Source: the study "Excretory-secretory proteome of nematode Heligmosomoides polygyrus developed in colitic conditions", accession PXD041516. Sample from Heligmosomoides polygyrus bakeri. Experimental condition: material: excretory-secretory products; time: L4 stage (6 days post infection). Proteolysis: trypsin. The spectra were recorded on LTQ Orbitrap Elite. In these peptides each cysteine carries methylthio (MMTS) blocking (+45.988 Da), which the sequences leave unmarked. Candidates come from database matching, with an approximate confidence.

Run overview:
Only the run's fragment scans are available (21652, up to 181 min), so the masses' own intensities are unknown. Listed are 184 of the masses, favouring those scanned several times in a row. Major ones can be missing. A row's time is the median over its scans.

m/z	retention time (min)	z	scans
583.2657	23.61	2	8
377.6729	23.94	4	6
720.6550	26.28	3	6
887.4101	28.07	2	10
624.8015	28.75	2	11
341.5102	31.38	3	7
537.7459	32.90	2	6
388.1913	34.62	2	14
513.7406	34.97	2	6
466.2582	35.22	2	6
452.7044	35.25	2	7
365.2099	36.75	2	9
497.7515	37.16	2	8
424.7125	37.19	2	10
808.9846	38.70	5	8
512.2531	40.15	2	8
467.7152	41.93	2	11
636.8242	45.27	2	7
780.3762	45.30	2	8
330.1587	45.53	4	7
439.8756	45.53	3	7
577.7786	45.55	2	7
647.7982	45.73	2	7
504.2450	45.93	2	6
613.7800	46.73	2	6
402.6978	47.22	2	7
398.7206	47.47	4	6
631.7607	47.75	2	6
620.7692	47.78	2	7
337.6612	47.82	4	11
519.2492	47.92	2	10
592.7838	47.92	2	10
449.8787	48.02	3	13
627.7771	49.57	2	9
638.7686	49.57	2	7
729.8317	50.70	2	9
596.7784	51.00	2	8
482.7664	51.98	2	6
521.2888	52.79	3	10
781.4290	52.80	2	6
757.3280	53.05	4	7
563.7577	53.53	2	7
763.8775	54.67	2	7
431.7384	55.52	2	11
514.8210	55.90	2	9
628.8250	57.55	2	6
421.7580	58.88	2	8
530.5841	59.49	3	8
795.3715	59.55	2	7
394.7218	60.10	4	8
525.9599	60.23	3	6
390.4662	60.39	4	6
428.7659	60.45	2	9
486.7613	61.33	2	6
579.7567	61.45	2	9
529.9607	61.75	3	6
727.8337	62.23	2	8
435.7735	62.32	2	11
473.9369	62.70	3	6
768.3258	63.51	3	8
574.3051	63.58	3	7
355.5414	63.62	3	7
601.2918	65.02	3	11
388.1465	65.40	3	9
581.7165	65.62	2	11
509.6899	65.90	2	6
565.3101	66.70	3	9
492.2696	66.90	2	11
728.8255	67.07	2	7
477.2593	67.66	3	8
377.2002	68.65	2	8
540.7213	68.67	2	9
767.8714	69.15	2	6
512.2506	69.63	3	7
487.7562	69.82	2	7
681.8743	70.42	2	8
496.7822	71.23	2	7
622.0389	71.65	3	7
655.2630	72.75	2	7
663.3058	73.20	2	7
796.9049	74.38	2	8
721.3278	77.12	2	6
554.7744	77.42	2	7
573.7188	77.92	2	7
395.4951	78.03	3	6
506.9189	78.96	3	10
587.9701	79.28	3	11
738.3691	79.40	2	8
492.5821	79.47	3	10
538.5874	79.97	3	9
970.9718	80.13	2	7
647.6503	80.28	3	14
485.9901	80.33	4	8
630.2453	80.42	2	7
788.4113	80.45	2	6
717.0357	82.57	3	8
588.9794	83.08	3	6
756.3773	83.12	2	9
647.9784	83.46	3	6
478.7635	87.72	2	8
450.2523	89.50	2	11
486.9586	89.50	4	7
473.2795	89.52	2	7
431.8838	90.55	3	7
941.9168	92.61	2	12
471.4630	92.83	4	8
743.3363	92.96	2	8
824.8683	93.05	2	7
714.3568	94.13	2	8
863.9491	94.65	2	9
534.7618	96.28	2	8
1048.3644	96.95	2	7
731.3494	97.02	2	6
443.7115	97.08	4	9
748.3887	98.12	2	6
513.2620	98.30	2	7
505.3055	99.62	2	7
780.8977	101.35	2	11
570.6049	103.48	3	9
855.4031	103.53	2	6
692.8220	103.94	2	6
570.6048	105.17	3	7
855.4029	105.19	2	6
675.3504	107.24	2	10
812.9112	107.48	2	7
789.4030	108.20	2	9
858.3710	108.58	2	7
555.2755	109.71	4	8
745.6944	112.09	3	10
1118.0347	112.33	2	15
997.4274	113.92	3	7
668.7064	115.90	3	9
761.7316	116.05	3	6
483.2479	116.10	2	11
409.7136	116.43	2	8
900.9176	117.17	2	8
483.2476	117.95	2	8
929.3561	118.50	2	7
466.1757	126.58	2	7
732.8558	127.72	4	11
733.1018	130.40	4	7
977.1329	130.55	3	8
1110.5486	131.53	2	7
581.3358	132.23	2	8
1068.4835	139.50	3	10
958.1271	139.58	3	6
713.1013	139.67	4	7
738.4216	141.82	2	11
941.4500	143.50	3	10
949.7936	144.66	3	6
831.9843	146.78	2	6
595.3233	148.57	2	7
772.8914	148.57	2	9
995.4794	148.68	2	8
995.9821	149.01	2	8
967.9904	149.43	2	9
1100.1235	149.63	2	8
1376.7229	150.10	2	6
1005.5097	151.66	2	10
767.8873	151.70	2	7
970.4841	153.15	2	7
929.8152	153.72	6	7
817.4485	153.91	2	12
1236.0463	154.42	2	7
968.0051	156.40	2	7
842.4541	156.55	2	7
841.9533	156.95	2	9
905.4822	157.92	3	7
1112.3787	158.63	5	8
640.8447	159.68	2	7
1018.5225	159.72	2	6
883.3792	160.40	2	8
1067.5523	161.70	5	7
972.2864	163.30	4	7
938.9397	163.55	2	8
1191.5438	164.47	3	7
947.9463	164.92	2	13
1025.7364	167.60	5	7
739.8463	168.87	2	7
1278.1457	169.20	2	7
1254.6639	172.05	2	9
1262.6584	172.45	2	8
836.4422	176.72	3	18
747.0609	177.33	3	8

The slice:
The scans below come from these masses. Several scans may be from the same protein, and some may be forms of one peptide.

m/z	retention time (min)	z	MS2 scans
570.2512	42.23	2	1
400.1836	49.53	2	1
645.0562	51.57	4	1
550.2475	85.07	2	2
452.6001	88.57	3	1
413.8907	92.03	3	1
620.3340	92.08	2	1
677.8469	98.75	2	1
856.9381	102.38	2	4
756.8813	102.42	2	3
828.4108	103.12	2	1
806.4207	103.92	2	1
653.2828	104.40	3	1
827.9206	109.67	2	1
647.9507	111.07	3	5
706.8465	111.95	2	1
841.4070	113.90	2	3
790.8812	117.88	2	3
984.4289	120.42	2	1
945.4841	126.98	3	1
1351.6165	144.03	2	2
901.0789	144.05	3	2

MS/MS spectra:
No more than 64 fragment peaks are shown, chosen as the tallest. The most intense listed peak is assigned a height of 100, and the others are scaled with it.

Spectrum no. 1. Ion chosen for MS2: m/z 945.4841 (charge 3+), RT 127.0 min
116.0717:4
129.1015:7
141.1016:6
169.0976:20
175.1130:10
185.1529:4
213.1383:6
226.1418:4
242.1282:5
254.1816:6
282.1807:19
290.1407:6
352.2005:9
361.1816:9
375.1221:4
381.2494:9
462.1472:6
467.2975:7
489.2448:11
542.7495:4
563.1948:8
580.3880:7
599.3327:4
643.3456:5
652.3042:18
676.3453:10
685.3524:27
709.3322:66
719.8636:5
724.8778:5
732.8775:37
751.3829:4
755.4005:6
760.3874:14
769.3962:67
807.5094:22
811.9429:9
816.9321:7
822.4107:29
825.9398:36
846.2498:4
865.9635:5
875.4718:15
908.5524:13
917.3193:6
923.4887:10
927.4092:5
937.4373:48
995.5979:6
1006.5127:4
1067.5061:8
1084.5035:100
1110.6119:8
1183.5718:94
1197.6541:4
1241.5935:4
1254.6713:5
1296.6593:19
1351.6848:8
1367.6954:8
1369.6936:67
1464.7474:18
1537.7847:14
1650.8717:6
Match: KPQILQVTSDSGDPAIVFDIGYQADR selected as M+1 (very high, 99%)
Peak assignments: 169.0976 -> b3-NH3 2+, 282.1807 -> b5-NH3 2+, 361.1816 -> y3, 381.2494 -> internal-PAIV, 467.2975 -> b4, 489.2448 -> y4, 542.7495 -> y9 2+, 580.3880 -> b5, 599.3327 -> b11 2+, 643.3456 -> internal-PAIVFD, 652.3042 -> y5, 676.3453 -> b13-H2O 2+, 685.3524 -> b13 2+, 709.3322 -> y6, 724.8778 -> b14-H2O 2+, 732.8775 -> y13 2+, 760.3874 -> b15-H2O 2+, 769.3962 -> b15 2+, 807.5094 -> b7, 816.9321 -> b16-H2O 2+, 822.4107 -> y7, 825.9398 -> b16 2+, 875.4718 -> b17 2+, 908.5524 -> b8, 937.4373 -> y8, 995.5979 -> b9, 1006.5127 -> b19 2+, 1084.5035 -> y9, 1110.6119 -> b10, 1183.5718 -> y10, 1197.6541 -> b11, 1254.6713 -> b12, 1296.6593 -> y11, 1351.6848 -> b13-H2O, 1367.6954 -> y12, 1369.6936 -> b13, 1464.7474 -> y13, 1537.7847 -> b15, 1650.8717 -> b16

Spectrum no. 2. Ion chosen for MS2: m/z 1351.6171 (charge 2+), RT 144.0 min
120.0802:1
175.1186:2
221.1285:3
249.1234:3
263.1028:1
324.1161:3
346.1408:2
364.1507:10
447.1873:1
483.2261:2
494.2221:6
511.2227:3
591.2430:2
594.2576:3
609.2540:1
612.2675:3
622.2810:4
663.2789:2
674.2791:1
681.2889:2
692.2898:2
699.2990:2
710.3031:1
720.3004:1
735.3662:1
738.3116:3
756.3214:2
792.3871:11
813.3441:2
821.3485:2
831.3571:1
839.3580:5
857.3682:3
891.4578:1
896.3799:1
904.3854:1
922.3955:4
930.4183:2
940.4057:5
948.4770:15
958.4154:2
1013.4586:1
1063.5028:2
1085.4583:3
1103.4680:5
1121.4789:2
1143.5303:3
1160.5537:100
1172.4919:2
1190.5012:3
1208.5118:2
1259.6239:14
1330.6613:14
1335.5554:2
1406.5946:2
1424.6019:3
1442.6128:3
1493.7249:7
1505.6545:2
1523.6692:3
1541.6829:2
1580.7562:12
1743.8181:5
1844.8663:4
Match: TFDFTSGTTYSYAVPDGVGLQGICR selected as M+1 (very high, 99%)
Peak assignments: 120.0802 -> imm(F), 175.1186 -> y1, 221.1285 -> a2, 249.1234 -> b2, 263.1028 -> internal-FD, 324.1161 -> y2, 346.1408 -> b3-H2O, 364.1507 -> b3, 483.2261 -> a4, 494.2221 -> y4, 511.2227 -> b4, 594.2576 -> b5-H2O, 612.2675 -> b5, 622.2810 -> y5, 681.2889 -> b6-H2O, 699.2990 -> b6, 735.3662 -> y6, 738.3116 -> b7-H2O, 756.3214 -> b7, 792.3871 -> y7, 839.3580 -> b8-H2O, 857.3682 -> b8, 891.4578 -> y8, 930.4183 -> a9, 940.4057 -> b9-H2O, 948.4770 -> y9, 958.4154 -> b9, 1063.5028 -> y10, 1103.4680 -> b10-H2O, 1121.4789 -> b10, 1143.5303 -> y11-NH3, 1160.5537 -> y11, 1190.5012 -> b11-H2O, 1208.5118 -> b11, 1259.6239 -> y12, 1330.6613 -> y13, 1424.6019 -> b13-H2O, 1442.6128 -> b13, 1493.7249 -> y14, 1523.6692 -> b14-H2O, 1541.6829 -> b14, 1580.7562 -> y15, 1743.8181 -> y16, 1844.8663 -> y17

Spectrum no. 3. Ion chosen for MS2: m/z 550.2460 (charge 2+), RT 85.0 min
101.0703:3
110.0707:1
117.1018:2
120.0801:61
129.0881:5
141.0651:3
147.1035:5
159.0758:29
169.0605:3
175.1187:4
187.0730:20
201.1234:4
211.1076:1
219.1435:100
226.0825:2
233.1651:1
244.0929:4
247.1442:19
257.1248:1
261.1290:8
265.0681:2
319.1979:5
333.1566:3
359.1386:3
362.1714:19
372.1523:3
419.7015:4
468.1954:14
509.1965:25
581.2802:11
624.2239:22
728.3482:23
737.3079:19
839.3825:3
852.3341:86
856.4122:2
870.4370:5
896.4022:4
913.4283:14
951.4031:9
Match: DAGQFICTAK (high, 90%)
Peak assignments: 101.0703 -> imm(Q), 120.0801 -> imm(F), 159.0758 -> a2, 169.0605 -> b2-H2O, 187.0730 -> b2, 201.1234 -> y2-NH3, 226.0825 -> b3-H2O, 244.0929 -> b3, 257.1248 -> internal-AGQ, 319.1979 -> y3, 333.1566 -> internal-GQF, 372.1523 -> b4, 419.7015 -> y7-H2O 2+, 468.1954 -> y4, 581.2802 -> y5, 728.3482 -> y6, 839.3825 -> y7-NH3, 856.4122 -> y7, 896.4022 -> y8-NH3, 913.4283 -> y8

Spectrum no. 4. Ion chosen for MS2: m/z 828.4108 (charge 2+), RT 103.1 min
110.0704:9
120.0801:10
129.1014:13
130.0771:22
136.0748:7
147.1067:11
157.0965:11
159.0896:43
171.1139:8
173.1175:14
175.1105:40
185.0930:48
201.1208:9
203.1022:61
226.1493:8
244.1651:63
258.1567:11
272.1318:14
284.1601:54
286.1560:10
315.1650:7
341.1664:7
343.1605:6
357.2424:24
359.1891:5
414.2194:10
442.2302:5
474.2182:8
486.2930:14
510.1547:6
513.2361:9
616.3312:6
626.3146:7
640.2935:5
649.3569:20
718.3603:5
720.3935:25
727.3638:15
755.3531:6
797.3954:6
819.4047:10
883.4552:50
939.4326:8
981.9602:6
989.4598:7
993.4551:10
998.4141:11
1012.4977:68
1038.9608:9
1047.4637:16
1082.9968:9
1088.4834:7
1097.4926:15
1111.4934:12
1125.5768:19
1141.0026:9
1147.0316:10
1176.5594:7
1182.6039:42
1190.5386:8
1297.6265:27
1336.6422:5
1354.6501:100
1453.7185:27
Match: TTVGDGLEYAYELPK (very high, 99%)
Peak assignments: 129.1014 -> y1-H2O, 136.0748 -> imm(Y), 157.0965 -> internal-VG, 171.1139 -> internal-GL, 185.0930 -> b2-H2O, 201.1208 -> internal-TV, 203.1022 -> b2, 244.1651 -> y2, 284.1601 -> b3-H2O, 343.1605 -> internal-GDGL, 359.1891 -> b4, 442.2302 -> y7 2+, 474.2182 -> b5, 486.2930 -> y4, 626.3146 -> b7-H2O, 649.3569 -> y5, 718.3603 -> y13-H2O 2+, 720.3935 -> y6, 727.3638 -> y13 2+, 755.3531 -> b8-H2O, 819.4047 -> parent-H2O 2+, 883.4552 -> y7, 989.4598 -> b10-H2O, 1012.4977 -> y8, 1125.5768 -> y9, 1182.6039 -> y10, 1297.6265 -> y11, 1336.6422 -> y12-H2O, 1354.6501 -> y12, 1453.7185 -> y13

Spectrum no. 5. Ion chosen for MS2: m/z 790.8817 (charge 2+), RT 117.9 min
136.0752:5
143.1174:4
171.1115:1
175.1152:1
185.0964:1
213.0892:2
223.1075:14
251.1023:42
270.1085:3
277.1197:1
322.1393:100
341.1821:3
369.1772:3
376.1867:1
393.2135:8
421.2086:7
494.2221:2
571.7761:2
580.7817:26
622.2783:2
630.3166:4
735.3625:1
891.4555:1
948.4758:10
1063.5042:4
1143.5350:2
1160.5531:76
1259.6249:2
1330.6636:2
Match: SYAVPDGVGLQGICR (very high, 99%)
Peak assignments: 136.0752 -> imm(Y), 143.1174 -> internal-AV-CO, 171.1115 -> internal-AV, 213.0892 -> internal-PD, 223.1075 -> a2, 251.1023 -> b2, 270.1085 -> internal-PDG, 322.1393 -> b3, 369.1772 -> internal-VPDG, 393.2135 -> a4, 421.2086 -> b4, 494.2221 -> y4, 571.7761 -> y11-H2O 2+, 580.7817 -> y11 2+, 622.2783 -> y5, 630.3166 -> y12 2+, 735.3625 -> y6, 891.4555 -> y8, 948.4758 -> y9, 1063.5042 -> y10, 1143.5350 -> y11-NH3, 1160.5531 -> y11, 1259.6249 -> y12, 1330.6636 -> y13

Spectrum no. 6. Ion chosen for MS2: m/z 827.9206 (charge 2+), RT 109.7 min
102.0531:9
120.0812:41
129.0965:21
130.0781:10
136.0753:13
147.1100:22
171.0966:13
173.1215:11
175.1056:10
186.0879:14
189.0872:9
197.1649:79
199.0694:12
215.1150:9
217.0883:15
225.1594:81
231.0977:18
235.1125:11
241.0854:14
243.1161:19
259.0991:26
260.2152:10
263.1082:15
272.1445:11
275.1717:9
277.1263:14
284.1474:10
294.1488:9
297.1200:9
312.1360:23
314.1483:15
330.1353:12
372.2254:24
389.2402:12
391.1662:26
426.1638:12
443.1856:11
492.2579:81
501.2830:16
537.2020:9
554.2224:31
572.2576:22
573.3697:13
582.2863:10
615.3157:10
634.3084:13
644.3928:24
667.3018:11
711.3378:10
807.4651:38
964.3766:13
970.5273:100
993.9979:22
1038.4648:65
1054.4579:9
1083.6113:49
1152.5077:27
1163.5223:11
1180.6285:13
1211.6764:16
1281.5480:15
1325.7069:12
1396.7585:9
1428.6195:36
Match: EEANQIYYAALEIK (very high, 99%)
Peak assignments: 102.0531 -> a1, 136.0753 -> imm(Y), 147.1100 -> y1, 231.0977 -> a2, 241.0854 -> b2-H2O, 314.1483 -> internal-ANQ, 330.1353 -> b3, 389.2402 -> y3, 426.1638 -> b4-H2O, 554.2224 -> b5-H2O, 573.3697 -> y5, 644.3928 -> y6, 667.3018 -> b6-H2O, 807.4651 -> y7, 970.5273 -> y8, 1083.6113 -> y9, 1211.6764 -> y10, 1325.7069 -> y11, 1396.7585 -> y12

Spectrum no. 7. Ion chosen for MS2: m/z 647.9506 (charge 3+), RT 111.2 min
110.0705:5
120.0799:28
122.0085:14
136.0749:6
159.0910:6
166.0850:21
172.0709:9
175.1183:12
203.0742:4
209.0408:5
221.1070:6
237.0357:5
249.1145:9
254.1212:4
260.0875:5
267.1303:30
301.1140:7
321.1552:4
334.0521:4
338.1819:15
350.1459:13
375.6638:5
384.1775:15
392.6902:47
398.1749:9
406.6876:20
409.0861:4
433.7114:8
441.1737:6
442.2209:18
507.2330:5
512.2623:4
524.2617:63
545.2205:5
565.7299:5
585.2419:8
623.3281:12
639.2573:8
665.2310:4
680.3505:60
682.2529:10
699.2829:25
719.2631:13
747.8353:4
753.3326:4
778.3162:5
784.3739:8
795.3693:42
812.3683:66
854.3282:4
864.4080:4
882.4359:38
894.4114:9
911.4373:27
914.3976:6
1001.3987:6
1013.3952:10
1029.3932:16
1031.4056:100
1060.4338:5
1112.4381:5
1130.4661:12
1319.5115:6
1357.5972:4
Match: NGEFHNLVCSDGVWYR (very high, 99%)
Peak assignments: 110.0705 -> imm(H), 120.0799 -> imm(F), 136.0749 -> imm(Y), 159.0910 -> imm(W), 172.0709 -> b2, 175.1183 -> y1, 209.0408 -> internal-CS-CO, 237.0357 -> internal-CS, 254.1212 -> y3-NH3 2+, 260.0875 -> internal-SDG, 301.1140 -> b3, 321.1552 -> y2-NH3, 338.1819 -> y2, 350.1459 -> b6 2+, 398.1749 -> b7-NH3 2+, 406.6876 -> b7 2+, 409.0861 -> internal-CSDG, 507.2330 -> y3-NH3, 512.2623 -> internal-FHNL, 524.2617 -> y3, 585.2419 -> b5, 623.3281 -> y4, 680.3505 -> y5, 682.2529 -> b6-NH3, 699.2829 -> b6, 747.8353 -> y12 2+, 784.3739 -> a7, 795.3693 -> y6, 812.3683 -> b7, 864.4080 -> y7-H2O, 894.4114 -> b8-NH3, 911.4373 -> b8, 914.3976 -> y15 2+, 1013.3952 -> y8-H2O, 1031.4056 -> y8, 1060.4338 -> b9, 1130.4661 -> y9, 1319.5115 -> b12, 1357.5972 -> y11

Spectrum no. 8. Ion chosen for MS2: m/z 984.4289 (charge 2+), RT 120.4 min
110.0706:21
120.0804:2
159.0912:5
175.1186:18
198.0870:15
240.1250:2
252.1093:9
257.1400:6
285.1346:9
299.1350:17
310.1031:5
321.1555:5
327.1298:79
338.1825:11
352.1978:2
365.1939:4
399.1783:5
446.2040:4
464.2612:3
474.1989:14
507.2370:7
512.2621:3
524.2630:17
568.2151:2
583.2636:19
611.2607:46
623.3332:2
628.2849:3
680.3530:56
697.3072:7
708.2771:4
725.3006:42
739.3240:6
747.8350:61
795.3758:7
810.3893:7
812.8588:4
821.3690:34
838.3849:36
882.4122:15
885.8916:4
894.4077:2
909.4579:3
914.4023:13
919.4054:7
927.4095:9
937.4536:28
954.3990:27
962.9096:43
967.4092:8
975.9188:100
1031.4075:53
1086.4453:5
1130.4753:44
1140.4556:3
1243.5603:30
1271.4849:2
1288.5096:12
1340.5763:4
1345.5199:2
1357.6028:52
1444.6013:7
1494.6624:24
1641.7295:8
Relative to scan 7, this peptide measures about 26.01 Da heavier. Recurring here: scan 7's y4, y5, y6, y8, y9, y11, y12 2+ and y15 2+. Shifted by that mass: that scan's b2 to 198.0870, b3 to 327.1298, b5 to 611.2607, b6 to 725.3006, b7 to 838.3849.
Match: [Delta:H(2)C(2)]-NGEFHNLVCSDGVWYR (moderate, 80%); something unlisted (very low, 20%)
Peak assignments: 110.0706 -> imm(H), 120.0804 -> imm(F), 159.0912 -> imm(W), 175.1186 -> y1, 198.0870 -> b2, 252.1093 -> internal-HN, 257.1400 -> internal-FH-CO, 285.1346 -> internal-FH, 299.1350 -> a3, 310.1031 -> b3-NH3, 321.1555 -> y2-NH3, 327.1298 -> b3, 338.1825 -> y2, 365.1939 -> internal-HNL, 399.1783 -> internal-FHN, 446.2040 -> a4, 464.2612 -> internal-HNLV, 474.1989 -> b4, 507.2370 -> y3-NH3, 512.2621 -> internal-FHNL, 524.2630 -> y3, 583.2636 -> a5, 611.2607 -> b5, 623.3332 -> y4, 680.3530 -> y5, 697.3072 -> a6, 708.2771 -> b6-NH3, 725.3006 -> b6, 739.3240 -> y12-NH3 2+, 747.8350 -> y12 2+, 795.3758 -> y6, 810.3893 -> a7, 812.8588 -> y13-NH3 2+, 821.3690 -> y13 2+, 838.3849 -> b7, 882.4122 -> y7, 885.8916 -> y14 2+, 909.4579 -> a8, 914.4023 -> y15 2+, 937.4536 -> b8, 975.9188 -> parent-NH3 2+, 1031.4075 -> y8, 1086.4453 -> b9, 1130.4753 -> y9, 1243.5603 -> y10, 1271.4849 -> b11-NH3, 1288.5096 -> b11, 1340.5763 -> y11-NH3, 1345.5199 -> b12, 1357.6028 -> y11, 1444.6013 -> b13, 1494.6624 -> y12, 1641.7295 -> y13

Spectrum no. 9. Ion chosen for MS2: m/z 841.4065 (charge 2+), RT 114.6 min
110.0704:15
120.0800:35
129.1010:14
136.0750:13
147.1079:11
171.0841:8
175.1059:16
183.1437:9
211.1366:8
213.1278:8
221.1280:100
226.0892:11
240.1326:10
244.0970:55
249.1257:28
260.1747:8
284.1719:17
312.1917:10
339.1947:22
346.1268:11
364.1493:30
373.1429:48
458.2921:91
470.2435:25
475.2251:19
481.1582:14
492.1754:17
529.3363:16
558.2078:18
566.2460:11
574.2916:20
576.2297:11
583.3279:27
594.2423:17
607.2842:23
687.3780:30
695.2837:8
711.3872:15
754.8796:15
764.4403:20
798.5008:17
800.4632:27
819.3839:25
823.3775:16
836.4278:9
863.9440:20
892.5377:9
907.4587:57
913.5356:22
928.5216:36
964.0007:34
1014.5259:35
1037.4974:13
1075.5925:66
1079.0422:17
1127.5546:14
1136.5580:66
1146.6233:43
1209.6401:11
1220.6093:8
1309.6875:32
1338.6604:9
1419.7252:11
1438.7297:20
Match: NEEYAFQILVNGER (high, 90%)
Peak assignments: 120.0800 -> imm(F), 136.0750 -> imm(Y), 364.1493 -> internal-EYA, 475.2251 -> y4, 574.2916 -> y5, 687.3780 -> y6, 800.4632 -> y7, 928.5216 -> y8, 1075.5925 -> y9, 1146.6233 -> y10, 1309.6875 -> y11, 1438.7297 -> y12

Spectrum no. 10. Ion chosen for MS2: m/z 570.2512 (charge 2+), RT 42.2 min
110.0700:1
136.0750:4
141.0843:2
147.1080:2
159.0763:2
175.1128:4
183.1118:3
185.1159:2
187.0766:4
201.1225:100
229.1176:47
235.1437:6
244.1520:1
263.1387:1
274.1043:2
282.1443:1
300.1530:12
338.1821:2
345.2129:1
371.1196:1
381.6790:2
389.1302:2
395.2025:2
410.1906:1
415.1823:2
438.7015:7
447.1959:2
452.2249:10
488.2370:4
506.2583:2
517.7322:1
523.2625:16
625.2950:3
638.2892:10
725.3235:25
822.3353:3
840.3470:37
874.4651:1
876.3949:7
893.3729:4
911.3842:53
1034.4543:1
Match: DLADSDAGGYR (very high, 99%)
Peak assignments: 136.0750 -> imm(Y), 201.1225 -> a2, 229.1176 -> b2, 274.1043 -> internal-ADS, 282.1443 -> b3-H2O, 300.1530 -> b3, 338.1821 -> y2, 389.1302 -> internal-ADSD, 395.2025 -> y3, 415.1823 -> b4, 452.2249 -> y4, 523.2625 -> y5, 638.2892 -> y6, 725.3235 -> y7, 822.3353 -> y8-H2O, 840.3470 -> y8, 893.3729 -> y9-H2O, 911.3842 -> y9

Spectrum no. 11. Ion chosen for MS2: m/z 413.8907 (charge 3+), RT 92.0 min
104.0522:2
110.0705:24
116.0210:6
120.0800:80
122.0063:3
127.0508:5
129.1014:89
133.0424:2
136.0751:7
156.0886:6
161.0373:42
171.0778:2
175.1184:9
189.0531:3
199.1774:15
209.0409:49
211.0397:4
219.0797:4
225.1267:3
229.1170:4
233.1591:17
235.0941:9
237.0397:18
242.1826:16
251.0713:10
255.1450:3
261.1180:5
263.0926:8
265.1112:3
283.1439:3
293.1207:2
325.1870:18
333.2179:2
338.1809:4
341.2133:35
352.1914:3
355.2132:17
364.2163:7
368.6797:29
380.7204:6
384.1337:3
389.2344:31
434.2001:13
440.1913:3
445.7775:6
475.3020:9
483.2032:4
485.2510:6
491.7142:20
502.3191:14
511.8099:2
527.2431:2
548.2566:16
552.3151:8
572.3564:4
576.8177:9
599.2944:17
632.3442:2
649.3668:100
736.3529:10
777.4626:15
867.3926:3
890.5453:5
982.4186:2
Match: SCLLKPYLTR (very high, 99%)
Peak assignments: 136.0751 -> imm(Y), 175.1184 -> y1, 209.0409 -> a2, 237.0397 -> b2, 325.1870 -> y5 2+, 380.7204 -> y6-NH3 2+, 389.2344 -> y6 2+, 445.7775 -> y7 2+, 502.3191 -> y8 2+, 552.3151 -> y4, 576.8177 -> y9 2+, 632.3442 -> y5-NH3, 649.3668 -> y5, 777.4626 -> y6, 890.5453 -> y7

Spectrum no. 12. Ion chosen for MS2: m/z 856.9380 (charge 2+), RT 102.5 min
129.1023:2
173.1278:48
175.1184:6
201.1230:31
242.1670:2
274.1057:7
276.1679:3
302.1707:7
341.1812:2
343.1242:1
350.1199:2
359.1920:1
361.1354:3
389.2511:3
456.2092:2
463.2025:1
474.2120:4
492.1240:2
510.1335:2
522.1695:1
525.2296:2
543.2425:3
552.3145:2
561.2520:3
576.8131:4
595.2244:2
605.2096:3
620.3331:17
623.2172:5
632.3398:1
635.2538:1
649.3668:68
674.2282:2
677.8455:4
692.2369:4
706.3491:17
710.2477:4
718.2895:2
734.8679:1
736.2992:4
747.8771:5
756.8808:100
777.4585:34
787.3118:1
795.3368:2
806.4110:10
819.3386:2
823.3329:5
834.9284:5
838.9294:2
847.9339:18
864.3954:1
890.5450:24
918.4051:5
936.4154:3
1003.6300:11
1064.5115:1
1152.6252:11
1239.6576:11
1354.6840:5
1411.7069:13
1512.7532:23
Compared with scan 11, the neutral mass is about 473.21 Da heavier. The peaks in common include scan 11's y1, y4, y5, y6, y7 and y9 2+. Shifted by that mass: that scan's b2 to 710.2477 (b7 here).
Match: TVTGDSCLLKPYLTR (very high, 99%)
Peak assignments: 173.1278 -> a2, 175.1184 -> y1, 201.1230 -> b2, 274.1057 -> internal-TGD, 276.1679 -> y2, 302.1707 -> b3, 341.1812 -> b4-H2O, 350.1199 -> internal-SCL, 359.1920 -> b4, 361.1354 -> internal-TGDS, 389.2511 -> y3, 456.2092 -> b5-H2O, 463.2025 -> internal-SCLL, 543.2425 -> b6-H2O, 552.3145 -> y4, 561.2520 -> b6, 576.8131 -> y9 2+, 620.3331 -> y10 2+, 632.3398 -> y5-NH3, 649.3668 -> y5, 677.8455 -> y11 2+, 692.2369 -> b7-H2O, 710.2477 -> b7, 747.8771 -> y13-H2O 2+, 756.8808 -> y13 2+, 777.4585 -> y6, 795.3368 -> a8, 806.4110 -> y14 2+, 823.3329 -> b8, 847.9339 -> parent-H2O 2+, 890.5450 -> y7, 918.4051 -> b9-H2O, 936.4154 -> b9, 1003.6300 -> y8, 1064.5115 -> b10, 1152.6252 -> y9, 1239.6576 -> y10, 1354.6840 -> y11, 1411.7069 -> y12, 1512.7532 -> y13

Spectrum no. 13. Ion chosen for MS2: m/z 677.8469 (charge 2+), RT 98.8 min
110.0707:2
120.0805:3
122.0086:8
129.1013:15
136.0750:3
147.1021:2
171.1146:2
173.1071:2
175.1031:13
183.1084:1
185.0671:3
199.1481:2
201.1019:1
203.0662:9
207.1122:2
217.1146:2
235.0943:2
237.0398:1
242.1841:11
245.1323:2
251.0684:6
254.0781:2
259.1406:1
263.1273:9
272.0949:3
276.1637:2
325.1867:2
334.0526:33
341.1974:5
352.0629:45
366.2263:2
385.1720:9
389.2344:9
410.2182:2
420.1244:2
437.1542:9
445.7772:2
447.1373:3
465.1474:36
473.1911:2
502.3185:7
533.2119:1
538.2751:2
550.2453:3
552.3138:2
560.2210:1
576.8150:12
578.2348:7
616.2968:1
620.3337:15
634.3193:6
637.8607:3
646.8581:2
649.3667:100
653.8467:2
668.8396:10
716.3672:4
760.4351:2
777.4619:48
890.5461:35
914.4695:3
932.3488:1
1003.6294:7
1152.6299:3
Against scan 11, this peptide measures about 115.03 Da heavier. Shared peaks include that scan's y5, y5 2+, y6, y6 2+, y7, y7 2+, y8 2+ and y9 2+. Shifted by that mass: scan 11's b2 to 352.0629 (b3 here).
Match: DSCLLKPYLTR (very high, 99%)
Peak assignments: 136.0750 -> imm(Y), 203.0662 -> b2, 242.1841 -> internal-LK, 259.1406 -> y2-NH3, 276.1637 -> y2, 325.1867 -> y5 2+, 334.0526 -> b3-H2O, 352.0629 -> b3, 389.2344 -> y6 2+, 437.1542 -> a4, 445.7772 -> y7 2+, 447.1373 -> b4-H2O, 465.1474 -> b4, 502.3185 -> y8 2+, 552.3138 -> y4, 560.2210 -> b5-H2O, 576.8150 -> y9 2+, 578.2348 -> b5, 620.3337 -> y10 2+, 649.3667 -> y5, 668.8396 -> parent-H2O 2+, 760.4351 -> y6-NH3, 777.4619 -> y6, 890.5461 -> y7, 1003.6294 -> y8, 1152.6299 -> y9

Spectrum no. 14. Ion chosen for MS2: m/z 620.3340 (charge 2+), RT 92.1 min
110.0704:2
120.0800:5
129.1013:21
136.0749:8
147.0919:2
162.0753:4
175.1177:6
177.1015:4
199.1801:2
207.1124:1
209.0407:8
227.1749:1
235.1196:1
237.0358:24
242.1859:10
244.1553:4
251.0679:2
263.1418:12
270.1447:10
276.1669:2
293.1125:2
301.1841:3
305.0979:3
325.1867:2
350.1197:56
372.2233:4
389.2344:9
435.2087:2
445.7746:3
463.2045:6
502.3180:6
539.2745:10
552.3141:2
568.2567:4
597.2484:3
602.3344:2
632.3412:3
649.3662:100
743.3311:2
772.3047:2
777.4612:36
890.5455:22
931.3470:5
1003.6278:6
The same neutral mass as scan 11, in a different charge state and at about the same time. Recurring here: scan 11's y4, y5, y5 2+, y6, y6 2+, y7, y7 2+ and y8 2+.
Match: SCLLKPYLTR (very high, 99%)
Peak assignments: 136.0749 -> imm(Y), 175.1177 -> y1, 199.1801 -> internal-LL-CO, 209.0407 -> a2, 227.1749 -> internal-LL, 237.0358 -> b2, 242.1859 -> internal-LK, 276.1669 -> y2, 325.1867 -> y5 2+, 350.1197 -> b3, 372.2233 -> y3-NH3, 389.2344 -> y6 2+, 435.2087 -> a4, 445.7746 -> y7 2+, 463.2045 -> b4, 502.3180 -> y8 2+, 552.3141 -> y4, 632.3412 -> y5-NH3, 649.3662 -> y5, 777.4612 -> y6, 890.5455 -> y7, 1003.6278 -> y8

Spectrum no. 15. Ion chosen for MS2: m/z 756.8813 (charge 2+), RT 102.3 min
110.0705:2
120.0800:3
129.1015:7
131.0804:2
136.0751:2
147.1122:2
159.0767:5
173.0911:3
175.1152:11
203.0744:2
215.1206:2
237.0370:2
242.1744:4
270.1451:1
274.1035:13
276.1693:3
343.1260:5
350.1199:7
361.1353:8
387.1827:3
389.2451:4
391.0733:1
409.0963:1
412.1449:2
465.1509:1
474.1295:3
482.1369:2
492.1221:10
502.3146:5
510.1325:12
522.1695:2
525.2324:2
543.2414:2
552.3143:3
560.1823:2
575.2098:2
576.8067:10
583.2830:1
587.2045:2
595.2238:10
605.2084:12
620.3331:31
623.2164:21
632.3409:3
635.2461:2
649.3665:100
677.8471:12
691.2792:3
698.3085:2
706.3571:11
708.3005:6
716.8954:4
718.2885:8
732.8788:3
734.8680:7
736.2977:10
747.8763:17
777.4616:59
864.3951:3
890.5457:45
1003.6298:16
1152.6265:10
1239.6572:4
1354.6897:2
Against scan 13, the neutral mass is about 158.07 Da heavier. Recurring here: scan 13's y4, y5, y6, y7, y8, y8 2+, y9 and y10 2+. Moved by the same mass: scan 13's b2 to 361.1353 (b4 here), b3 to 510.1325 (b5 here), b4 to 623.2164 (b6 here), b5 to 736.2977 (b7 here).
Match: TGDSCLLKPYLTR (very high, 99%)
Peak assignments: 131.0804 -> a2, 136.0751 -> imm(Y), 159.0767 -> b2, 237.0370 -> internal-SC, 274.1035 -> b3, 276.1693 -> y2, 343.1260 -> b4-H2O, 350.1199 -> internal-SCL, 361.1353 -> b4, 465.1509 -> internal-DSCL, 482.1369 -> a5, 492.1221 -> b5-H2O, 502.3146 -> y8 2+, 510.1325 -> b5, 552.3143 -> y4, 595.2238 -> a6, 605.2084 -> b6-H2O, 620.3331 -> y10 2+, 623.2164 -> b6, 632.3409 -> y5-NH3, 649.3665 -> y5, 677.8471 -> y11 2+, 706.3571 -> y12 2+, 708.3005 -> a7, 718.2885 -> b7-H2O, 736.2977 -> b7, 747.8763 -> parent-H2O 2+, 777.4616 -> y6, 864.3951 -> b8, 890.5457 -> y7, 1003.6298 -> y8, 1152.6265 -> y9, 1239.6572 -> y10, 1354.6897 -> y11

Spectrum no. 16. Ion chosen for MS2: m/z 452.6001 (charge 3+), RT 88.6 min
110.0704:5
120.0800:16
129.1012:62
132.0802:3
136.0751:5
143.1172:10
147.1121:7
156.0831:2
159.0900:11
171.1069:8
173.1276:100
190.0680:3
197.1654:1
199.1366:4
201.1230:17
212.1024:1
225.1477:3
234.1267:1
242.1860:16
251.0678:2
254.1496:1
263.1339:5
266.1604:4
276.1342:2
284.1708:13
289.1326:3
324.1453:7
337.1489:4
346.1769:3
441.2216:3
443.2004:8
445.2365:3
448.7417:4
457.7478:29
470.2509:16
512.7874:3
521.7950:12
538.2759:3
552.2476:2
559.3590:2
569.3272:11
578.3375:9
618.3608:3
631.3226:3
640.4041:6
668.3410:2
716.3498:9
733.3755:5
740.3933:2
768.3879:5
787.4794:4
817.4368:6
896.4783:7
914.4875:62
Match: SILKPTFVWHK (very high, 99%)
Peak assignments: 110.0704 -> imm(H), 120.0800 -> imm(F), 129.1012 -> y1-H2O, 147.1121 -> y1, 159.0900 -> imm(W), 173.1276 -> a2, 201.1230 -> b2, 242.1860 -> internal-LK, 266.1604 -> y2-H2O, 284.1708 -> y2, 324.1453 -> internal-WH, 346.1769 -> internal-PTF, 448.7417 -> y7-H2O 2+, 457.7478 -> y7 2+, 470.2509 -> y3, 512.7874 -> y8-H2O 2+, 521.7950 -> y8 2+, 578.3375 -> y9 2+, 631.3226 -> internal-PTFVW, 640.4041 -> b6, 768.3879 -> internal-PTFVWH, 787.4794 -> b7, 817.4368 -> y6, 896.4783 -> y7-H2O, 914.4875 -> y7

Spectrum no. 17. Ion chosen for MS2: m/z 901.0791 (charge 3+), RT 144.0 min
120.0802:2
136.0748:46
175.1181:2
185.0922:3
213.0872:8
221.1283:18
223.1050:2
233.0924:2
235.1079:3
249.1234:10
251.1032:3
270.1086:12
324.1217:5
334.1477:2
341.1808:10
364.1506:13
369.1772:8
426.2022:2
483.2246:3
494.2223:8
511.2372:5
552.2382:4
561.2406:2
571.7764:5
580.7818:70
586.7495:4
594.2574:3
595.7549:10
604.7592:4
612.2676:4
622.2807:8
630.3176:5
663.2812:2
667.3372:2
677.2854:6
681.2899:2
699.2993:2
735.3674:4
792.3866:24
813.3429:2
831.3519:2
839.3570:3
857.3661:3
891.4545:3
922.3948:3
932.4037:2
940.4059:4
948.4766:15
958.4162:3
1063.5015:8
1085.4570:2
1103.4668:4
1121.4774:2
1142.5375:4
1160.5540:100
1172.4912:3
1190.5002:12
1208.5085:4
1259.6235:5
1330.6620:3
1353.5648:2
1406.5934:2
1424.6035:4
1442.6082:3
Against scan 5, this peptide measures about 1120.47 Da heavier. Recurring here: that scan's y8, y9, y10, y11, y11 2+, y12, y12 2+ and y13. Shifted by that mass: that scan's b3 to 1442.6082 (b13 here).
Match: TFDFTSGTTYSYAVPDGVGLQGICR (very high, 99%)
Peak assignments: 120.0802 -> imm(F), 136.0748 -> imm(Y), 175.1181 -> y1, 185.0922 -> internal-PD-CO, 213.0872 -> internal-PD, 221.1283 -> a2, 233.0924 -> internal-YS-H2O, 235.1079 -> internal-YA, 249.1234 -> b2, 251.1032 -> internal-YS, 270.1086 -> internal-PDG, 364.1506 -> b3, 369.1772 -> internal-VPDG, 426.2022 -> internal-PDGVG, 494.2223 -> y4, 571.7764 -> y11-H2O 2+, 580.7818 -> y11 2+, 594.2574 -> b5-H2O, 612.2676 -> b5, 622.2807 -> y5, 630.3176 -> y12 2+, 681.2899 -> b6-H2O, 699.2993 -> b6, 735.3674 -> y6, 792.3866 -> y7, 839.3570 -> b8-H2O, 857.3661 -> b8, 891.4545 -> y8, 940.4059 -> b9-H2O, 948.4766 -> y9, 958.4162 -> b9, 1063.5015 -> y10, 1103.4668 -> b10-H2O, 1121.4774 -> b10, 1142.5375 -> y11-H2O, 1160.5540 -> y11, 1190.5002 -> b11-H2O, 1208.5085 -> b11, 1259.6235 -> y12, 1330.6620 -> y13, 1353.5648 -> b12-H2O, 1424.6035 -> b13-H2O, 1442.6082 -> b13

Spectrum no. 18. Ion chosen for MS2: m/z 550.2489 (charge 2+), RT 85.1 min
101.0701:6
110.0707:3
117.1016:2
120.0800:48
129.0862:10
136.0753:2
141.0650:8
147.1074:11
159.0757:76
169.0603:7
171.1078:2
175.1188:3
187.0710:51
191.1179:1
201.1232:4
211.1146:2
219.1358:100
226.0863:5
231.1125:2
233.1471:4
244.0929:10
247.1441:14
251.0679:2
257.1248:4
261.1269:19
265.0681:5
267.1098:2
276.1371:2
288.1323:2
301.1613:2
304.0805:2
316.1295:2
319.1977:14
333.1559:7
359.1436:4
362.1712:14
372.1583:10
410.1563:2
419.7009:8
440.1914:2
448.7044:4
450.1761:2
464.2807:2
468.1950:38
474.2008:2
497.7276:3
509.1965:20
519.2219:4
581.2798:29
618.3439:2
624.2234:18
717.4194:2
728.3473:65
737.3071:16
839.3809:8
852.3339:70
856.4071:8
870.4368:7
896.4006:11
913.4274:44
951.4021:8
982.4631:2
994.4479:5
The same precursor as scan 3 and at about the same time. Shared peaks include that scan's b2, b3, y3, y4, y5, y6, y7 and y8.
Match: DAGQFICTAK (very high, 99%)
Peak assignments: 101.0701 -> imm(Q), 120.0800 -> imm(F), 159.0757 -> a2, 169.0603 -> b2-H2O, 187.0710 -> b2, 201.1232 -> y2-NH3, 244.0929 -> b3, 257.1248 -> internal-AGQ, 276.1371 -> internal-QF, 319.1977 -> y3, 333.1559 -> internal-GQF, 410.1563 -> internal-FIC, 419.7009 -> y7-H2O 2+, 448.7044 -> y8-NH3 2+, 468.1950 -> y4, 519.2219 -> b5, 581.2798 -> y5, 728.3473 -> y6, 839.3809 -> y7-NH3, 856.4071 -> y7, 896.4006 -> y8-NH3, 913.4274 -> y8

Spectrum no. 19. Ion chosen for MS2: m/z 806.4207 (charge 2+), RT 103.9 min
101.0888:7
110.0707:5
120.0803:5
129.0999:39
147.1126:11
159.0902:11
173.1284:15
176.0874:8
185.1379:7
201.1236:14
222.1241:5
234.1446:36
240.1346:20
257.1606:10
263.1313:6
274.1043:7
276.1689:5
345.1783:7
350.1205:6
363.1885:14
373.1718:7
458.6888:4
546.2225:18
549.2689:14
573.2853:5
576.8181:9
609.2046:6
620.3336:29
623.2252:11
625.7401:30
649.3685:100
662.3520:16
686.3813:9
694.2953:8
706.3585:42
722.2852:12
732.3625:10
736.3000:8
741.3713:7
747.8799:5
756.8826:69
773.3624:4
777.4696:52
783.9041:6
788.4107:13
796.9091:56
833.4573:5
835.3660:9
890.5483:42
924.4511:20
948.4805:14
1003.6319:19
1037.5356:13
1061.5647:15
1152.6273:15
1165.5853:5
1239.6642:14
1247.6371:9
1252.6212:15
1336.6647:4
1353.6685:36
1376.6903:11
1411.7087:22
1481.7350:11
Relative to scan 15, this peptide measures about 99.08 Da heavier. The peaks in common include scan 15's y5, y6, y7, y8, y9, y10, y10 2+ and y12 2+. Moved by the same mass: that scan's b5 to 609.2046 (b6 here), b6 to 722.2852 (b7 here), b7 to 835.3660 (b8 here).
Match: VTGDSCLLKPYLTR (high, 90%)
Peak assignments: 173.1284 -> a2, 201.1236 -> b2, 240.1346 -> b3-H2O, 274.1043 -> internal-TGD, 276.1689 -> y2, 345.1783 -> a4, 350.1205 -> internal-SCL, 373.1718 -> b4, 576.8181 -> y9 2+, 609.2046 -> b6, 620.3336 -> y10 2+, 649.3685 -> y5, 694.2953 -> a7, 706.3585 -> y12 2+, 722.2852 -> b7, 747.8799 -> y13-H2O 2+, 756.8826 -> y13 2+, 777.4696 -> y6, 835.3660 -> b8, 890.5483 -> y7, 1003.6319 -> y8, 1152.6273 -> y9, 1239.6642 -> y10, 1336.6647 -> b12, 1411.7087 -> y12

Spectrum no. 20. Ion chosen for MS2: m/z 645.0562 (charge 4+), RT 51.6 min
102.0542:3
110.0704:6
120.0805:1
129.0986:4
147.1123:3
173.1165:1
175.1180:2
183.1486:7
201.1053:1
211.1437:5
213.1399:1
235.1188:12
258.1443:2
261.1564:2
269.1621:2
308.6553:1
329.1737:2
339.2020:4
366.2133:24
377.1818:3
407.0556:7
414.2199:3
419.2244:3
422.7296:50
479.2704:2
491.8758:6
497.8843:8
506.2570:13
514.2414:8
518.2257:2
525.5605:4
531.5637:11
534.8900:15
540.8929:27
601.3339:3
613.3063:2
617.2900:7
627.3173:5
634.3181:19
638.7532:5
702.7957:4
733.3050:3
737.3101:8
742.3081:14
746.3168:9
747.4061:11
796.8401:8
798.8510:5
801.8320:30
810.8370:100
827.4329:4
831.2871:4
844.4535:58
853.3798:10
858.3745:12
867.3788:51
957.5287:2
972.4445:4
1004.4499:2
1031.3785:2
Match: HPEYDHERPDQSEIPLQSGTNK (very high, 99%)
Peak assignments: 102.0542 -> imm(E), 110.0704 -> imm(H), 147.1123 -> y1, 183.1486 -> internal-IP-CO, 211.1437 -> internal-IP, 235.1188 -> b2, 261.1564 -> y2, 308.6553 -> y6-H2O 2+, 339.2020 -> internal-PLQ, 414.2199 -> y8-NH3 2+, 419.2244 -> y4, 422.7296 -> y8 2+, 479.2704 -> y9 2+, 497.8843 -> b12 3+, 506.2570 -> y5, 540.8929 -> b13 3+, 617.2900 -> y6-NH3, 634.3181 -> y6, 702.7957 -> b11 2+, 737.3101 -> b12-H2O 2+, 746.3168 -> b12 2+, 747.4061 -> y7, 801.8320 -> b13-H2O 2+, 810.8370 -> b13 2+, 827.4329 -> y8-NH3, 844.4535 -> y8, 858.3745 -> b14-H2O 2+, 867.3788 -> b14 2+, 957.5287 -> y9, 972.4445 -> b16 2+

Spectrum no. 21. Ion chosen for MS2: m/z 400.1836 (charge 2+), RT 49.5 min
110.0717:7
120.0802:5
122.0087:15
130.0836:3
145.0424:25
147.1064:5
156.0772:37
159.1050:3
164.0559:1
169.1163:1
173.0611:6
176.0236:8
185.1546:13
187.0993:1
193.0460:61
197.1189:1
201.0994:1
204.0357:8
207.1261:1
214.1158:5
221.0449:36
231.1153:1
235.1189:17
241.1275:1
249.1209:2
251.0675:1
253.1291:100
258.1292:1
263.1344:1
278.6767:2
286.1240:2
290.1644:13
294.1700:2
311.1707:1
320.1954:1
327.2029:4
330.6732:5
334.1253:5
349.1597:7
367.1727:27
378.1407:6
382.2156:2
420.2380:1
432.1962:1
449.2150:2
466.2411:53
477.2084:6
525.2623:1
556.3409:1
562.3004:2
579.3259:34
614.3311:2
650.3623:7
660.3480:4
Match: CAIVNPH (very high, 99%)
Peak assignments: 110.0717 -> imm(H), 122.0087 -> a1, 156.0772 -> y1, 193.0460 -> a2, 235.1189 -> y2-H2O, 253.1291 -> y2, 290.1644 -> y5 2+, 311.1707 -> internal-VNP, 327.2029 -> internal-IVN, 334.1253 -> b3, 349.1597 -> y3-H2O, 367.1727 -> y3, 449.2150 -> y4-NH3, 466.2411 -> y4, 562.3004 -> y5-NH3, 579.3259 -> y5, 650.3623 -> y6

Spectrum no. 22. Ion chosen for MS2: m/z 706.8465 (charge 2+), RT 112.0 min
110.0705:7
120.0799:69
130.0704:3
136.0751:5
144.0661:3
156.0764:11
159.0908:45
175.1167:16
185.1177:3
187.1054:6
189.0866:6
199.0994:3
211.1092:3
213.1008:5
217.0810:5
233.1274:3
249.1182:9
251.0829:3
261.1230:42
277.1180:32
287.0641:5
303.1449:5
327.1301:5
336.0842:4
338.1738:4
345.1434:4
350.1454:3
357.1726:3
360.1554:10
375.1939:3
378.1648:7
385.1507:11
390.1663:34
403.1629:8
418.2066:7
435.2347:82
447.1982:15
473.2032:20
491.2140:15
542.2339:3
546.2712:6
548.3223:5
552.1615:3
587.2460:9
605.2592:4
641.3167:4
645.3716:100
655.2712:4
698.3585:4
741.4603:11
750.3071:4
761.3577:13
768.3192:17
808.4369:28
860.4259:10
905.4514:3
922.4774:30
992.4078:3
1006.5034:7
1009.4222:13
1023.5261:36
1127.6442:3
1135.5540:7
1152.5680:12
Match: [Acetyl]-AFETNYPIPYR (very high, 99%)
Peak assignments: 120.0799 -> imm(F), 136.0751 -> imm(Y), 175.1167 -> y1, 233.1274 -> a2, 261.1230 -> b2, 277.1180 -> internal-FE, 360.1554 -> internal-FET-H2O, 378.1648 -> internal-FET, 390.1663 -> b3, 418.2066 -> y3-NH3, 435.2347 -> y3, 473.2032 -> b4-H2O, 491.2140 -> b4, 548.3223 -> y4, 587.2460 -> b5-H2O, 605.2592 -> b5, 641.3167 -> y10-H2O 2+, 645.3716 -> y5, 750.3071 -> b6-H2O, 768.3192 -> b6, 808.4369 -> y6, 905.4514 -> y7-NH3, 922.4774 -> y7, 1006.5034 -> y8-NH3, 1023.5261 -> y8, 1152.5680 -> y9

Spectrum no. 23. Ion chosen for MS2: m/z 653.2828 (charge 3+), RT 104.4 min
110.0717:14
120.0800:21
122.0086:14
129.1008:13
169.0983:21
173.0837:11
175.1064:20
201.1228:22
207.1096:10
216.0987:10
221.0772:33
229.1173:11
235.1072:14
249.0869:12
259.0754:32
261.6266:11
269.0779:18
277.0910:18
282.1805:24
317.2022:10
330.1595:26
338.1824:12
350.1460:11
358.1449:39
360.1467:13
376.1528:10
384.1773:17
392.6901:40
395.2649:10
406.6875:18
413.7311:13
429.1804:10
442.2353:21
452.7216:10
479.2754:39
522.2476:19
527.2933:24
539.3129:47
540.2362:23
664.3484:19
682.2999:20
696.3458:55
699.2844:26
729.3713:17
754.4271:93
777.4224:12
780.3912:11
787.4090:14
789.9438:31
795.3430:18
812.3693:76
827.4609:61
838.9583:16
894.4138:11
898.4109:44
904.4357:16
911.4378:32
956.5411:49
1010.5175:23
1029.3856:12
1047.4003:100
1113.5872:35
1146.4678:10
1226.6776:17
Match: NGEFHNLVCSDGVW[Oxidation]YR (low, 40%); something unlisted (low, 60%)
Peak assignments: 110.0717 -> imm(H), 120.0800 -> imm(F), 338.1824 -> y2, 350.1460 -> b6 2+, 406.6875 -> b7 2+, 522.2476 -> y3-H2O, 696.3458 -> y5, 699.2844 -> b6, 795.3430 -> b7-NH3, 812.3693 -> b7, 894.4138 -> b8-NH3, 898.4109 -> y7, 911.4378 -> b8, 1029.3856 -> y8-H2O, 1047.4003 -> y8, 1146.4678 -> y9

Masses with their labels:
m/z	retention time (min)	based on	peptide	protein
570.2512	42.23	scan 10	DLADSDAGGYR	Immunoglobulin I-set domain protein (A0A183G385)
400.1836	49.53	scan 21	CAIVNPH	Immunoglobulin I-set domain protein (A0A183G385)
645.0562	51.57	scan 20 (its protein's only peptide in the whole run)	HPEYDHERPDQSEIPLQSGTNK	Calponin-like protein OV9M (A0A183FUZ1) (rests on one peptide)
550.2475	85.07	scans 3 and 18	DAGQFICTAK	Immunoglobulin I-set domain protein (A0A183G385)
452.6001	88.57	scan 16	SILKPTFVWHK	Immunoglobulin I-set domain protein (A0A183G385)
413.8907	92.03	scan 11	SCLLKPYLTR	Sushi domain-containing protein (A0A183FZB9)
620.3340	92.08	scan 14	SCLLKPYLTR	Sushi domain-containing protein (A0A183FZB9)
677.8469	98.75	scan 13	DSCLLKPYLTR	Sushi domain-containing protein (A0A183FZB9)
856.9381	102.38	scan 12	TVTGDSCLLKPYLTR	Sushi domain-containing protein (A0A183FZB9)
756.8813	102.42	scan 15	TGDSCLLKPYLTR	Sushi domain-containing protein (A0A183FZB9)
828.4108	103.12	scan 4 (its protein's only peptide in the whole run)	TTVGDGLEYAYELPK	Ubiquitin-like modifier-activating enzyme 5 (A0A3P8DB52) (rests on one peptide)
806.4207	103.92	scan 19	VTGDSCLLKPYLTR	Sushi domain-containing protein (A0A183FZB9)
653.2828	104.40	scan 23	NGEFHNLVCSDGVW[Oxidation]YR (only a guess)	Sushi domain-containing protein (A0A183FZB9), if the peptide is right
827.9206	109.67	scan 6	EEANQIYYAALEIK	Immunoglobulin I-set domain protein (A0A183G385)
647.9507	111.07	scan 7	NGEFHNLVCSDGVWYR	Sushi domain-containing protein (A0A183FZB9)
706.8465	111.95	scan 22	[Acetyl]-AFETNYPIPYR	Galectin (A0A3P8DGW1)
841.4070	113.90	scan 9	NEEYAFQILVNGER	Galectin (A0A3P8DGW1)
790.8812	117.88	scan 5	SYAVPDGVGLQGICR	Sushi domain-containing protein (A0A183FZB9)
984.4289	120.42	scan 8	[Delta:H(2)C(2)]-NGEFHNLVCSDGVWYR (uncertain)	Sushi domain-containing protein (A0A183FZB9), if the peptide is right
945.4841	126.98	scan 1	KPQILQVTSDSGDPAIVFDIGYQADR selected as M+1	Immunoglobulin I-set domain protein (A0A183G385)
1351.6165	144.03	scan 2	TFDFTSGTTYSYAVPDGVGLQGICR selected as M+1	Sushi domain-containing protein (A0A183FZB9)
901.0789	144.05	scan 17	TFDFTSGTTYSYAVPDGVGLQGICR	Sushi domain-containing protein (A0A183FZB9)

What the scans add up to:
- Scans 1, 3, 6, 10, 16, 18 and 21: 6 peptides of Immunoglobulin I-set domain protein (HPBE_LOCUS15848, A0A183G385). These scans cover residues 93-110, 152-162, 179-192, 199-208 and 234-259 of its 338 residues.
- Scans 2, 5, 7, 11, 12, 13, 14, 15, 17 and 19: 8 peptides of Sushi domain-containing protein (HPBE_LOCUS14078, A0A183FZB9). These scans cover residues 18-32 and 37-77 of its 91 residues. Scans 8 and 23 may belong here too.
- Scans 9 and 22: 2 peptides of Galectin (HPBE_LOCUS13205, A0A3P8DGW1). These scans cover residues 2-12 and 235-248 of its 278 residues.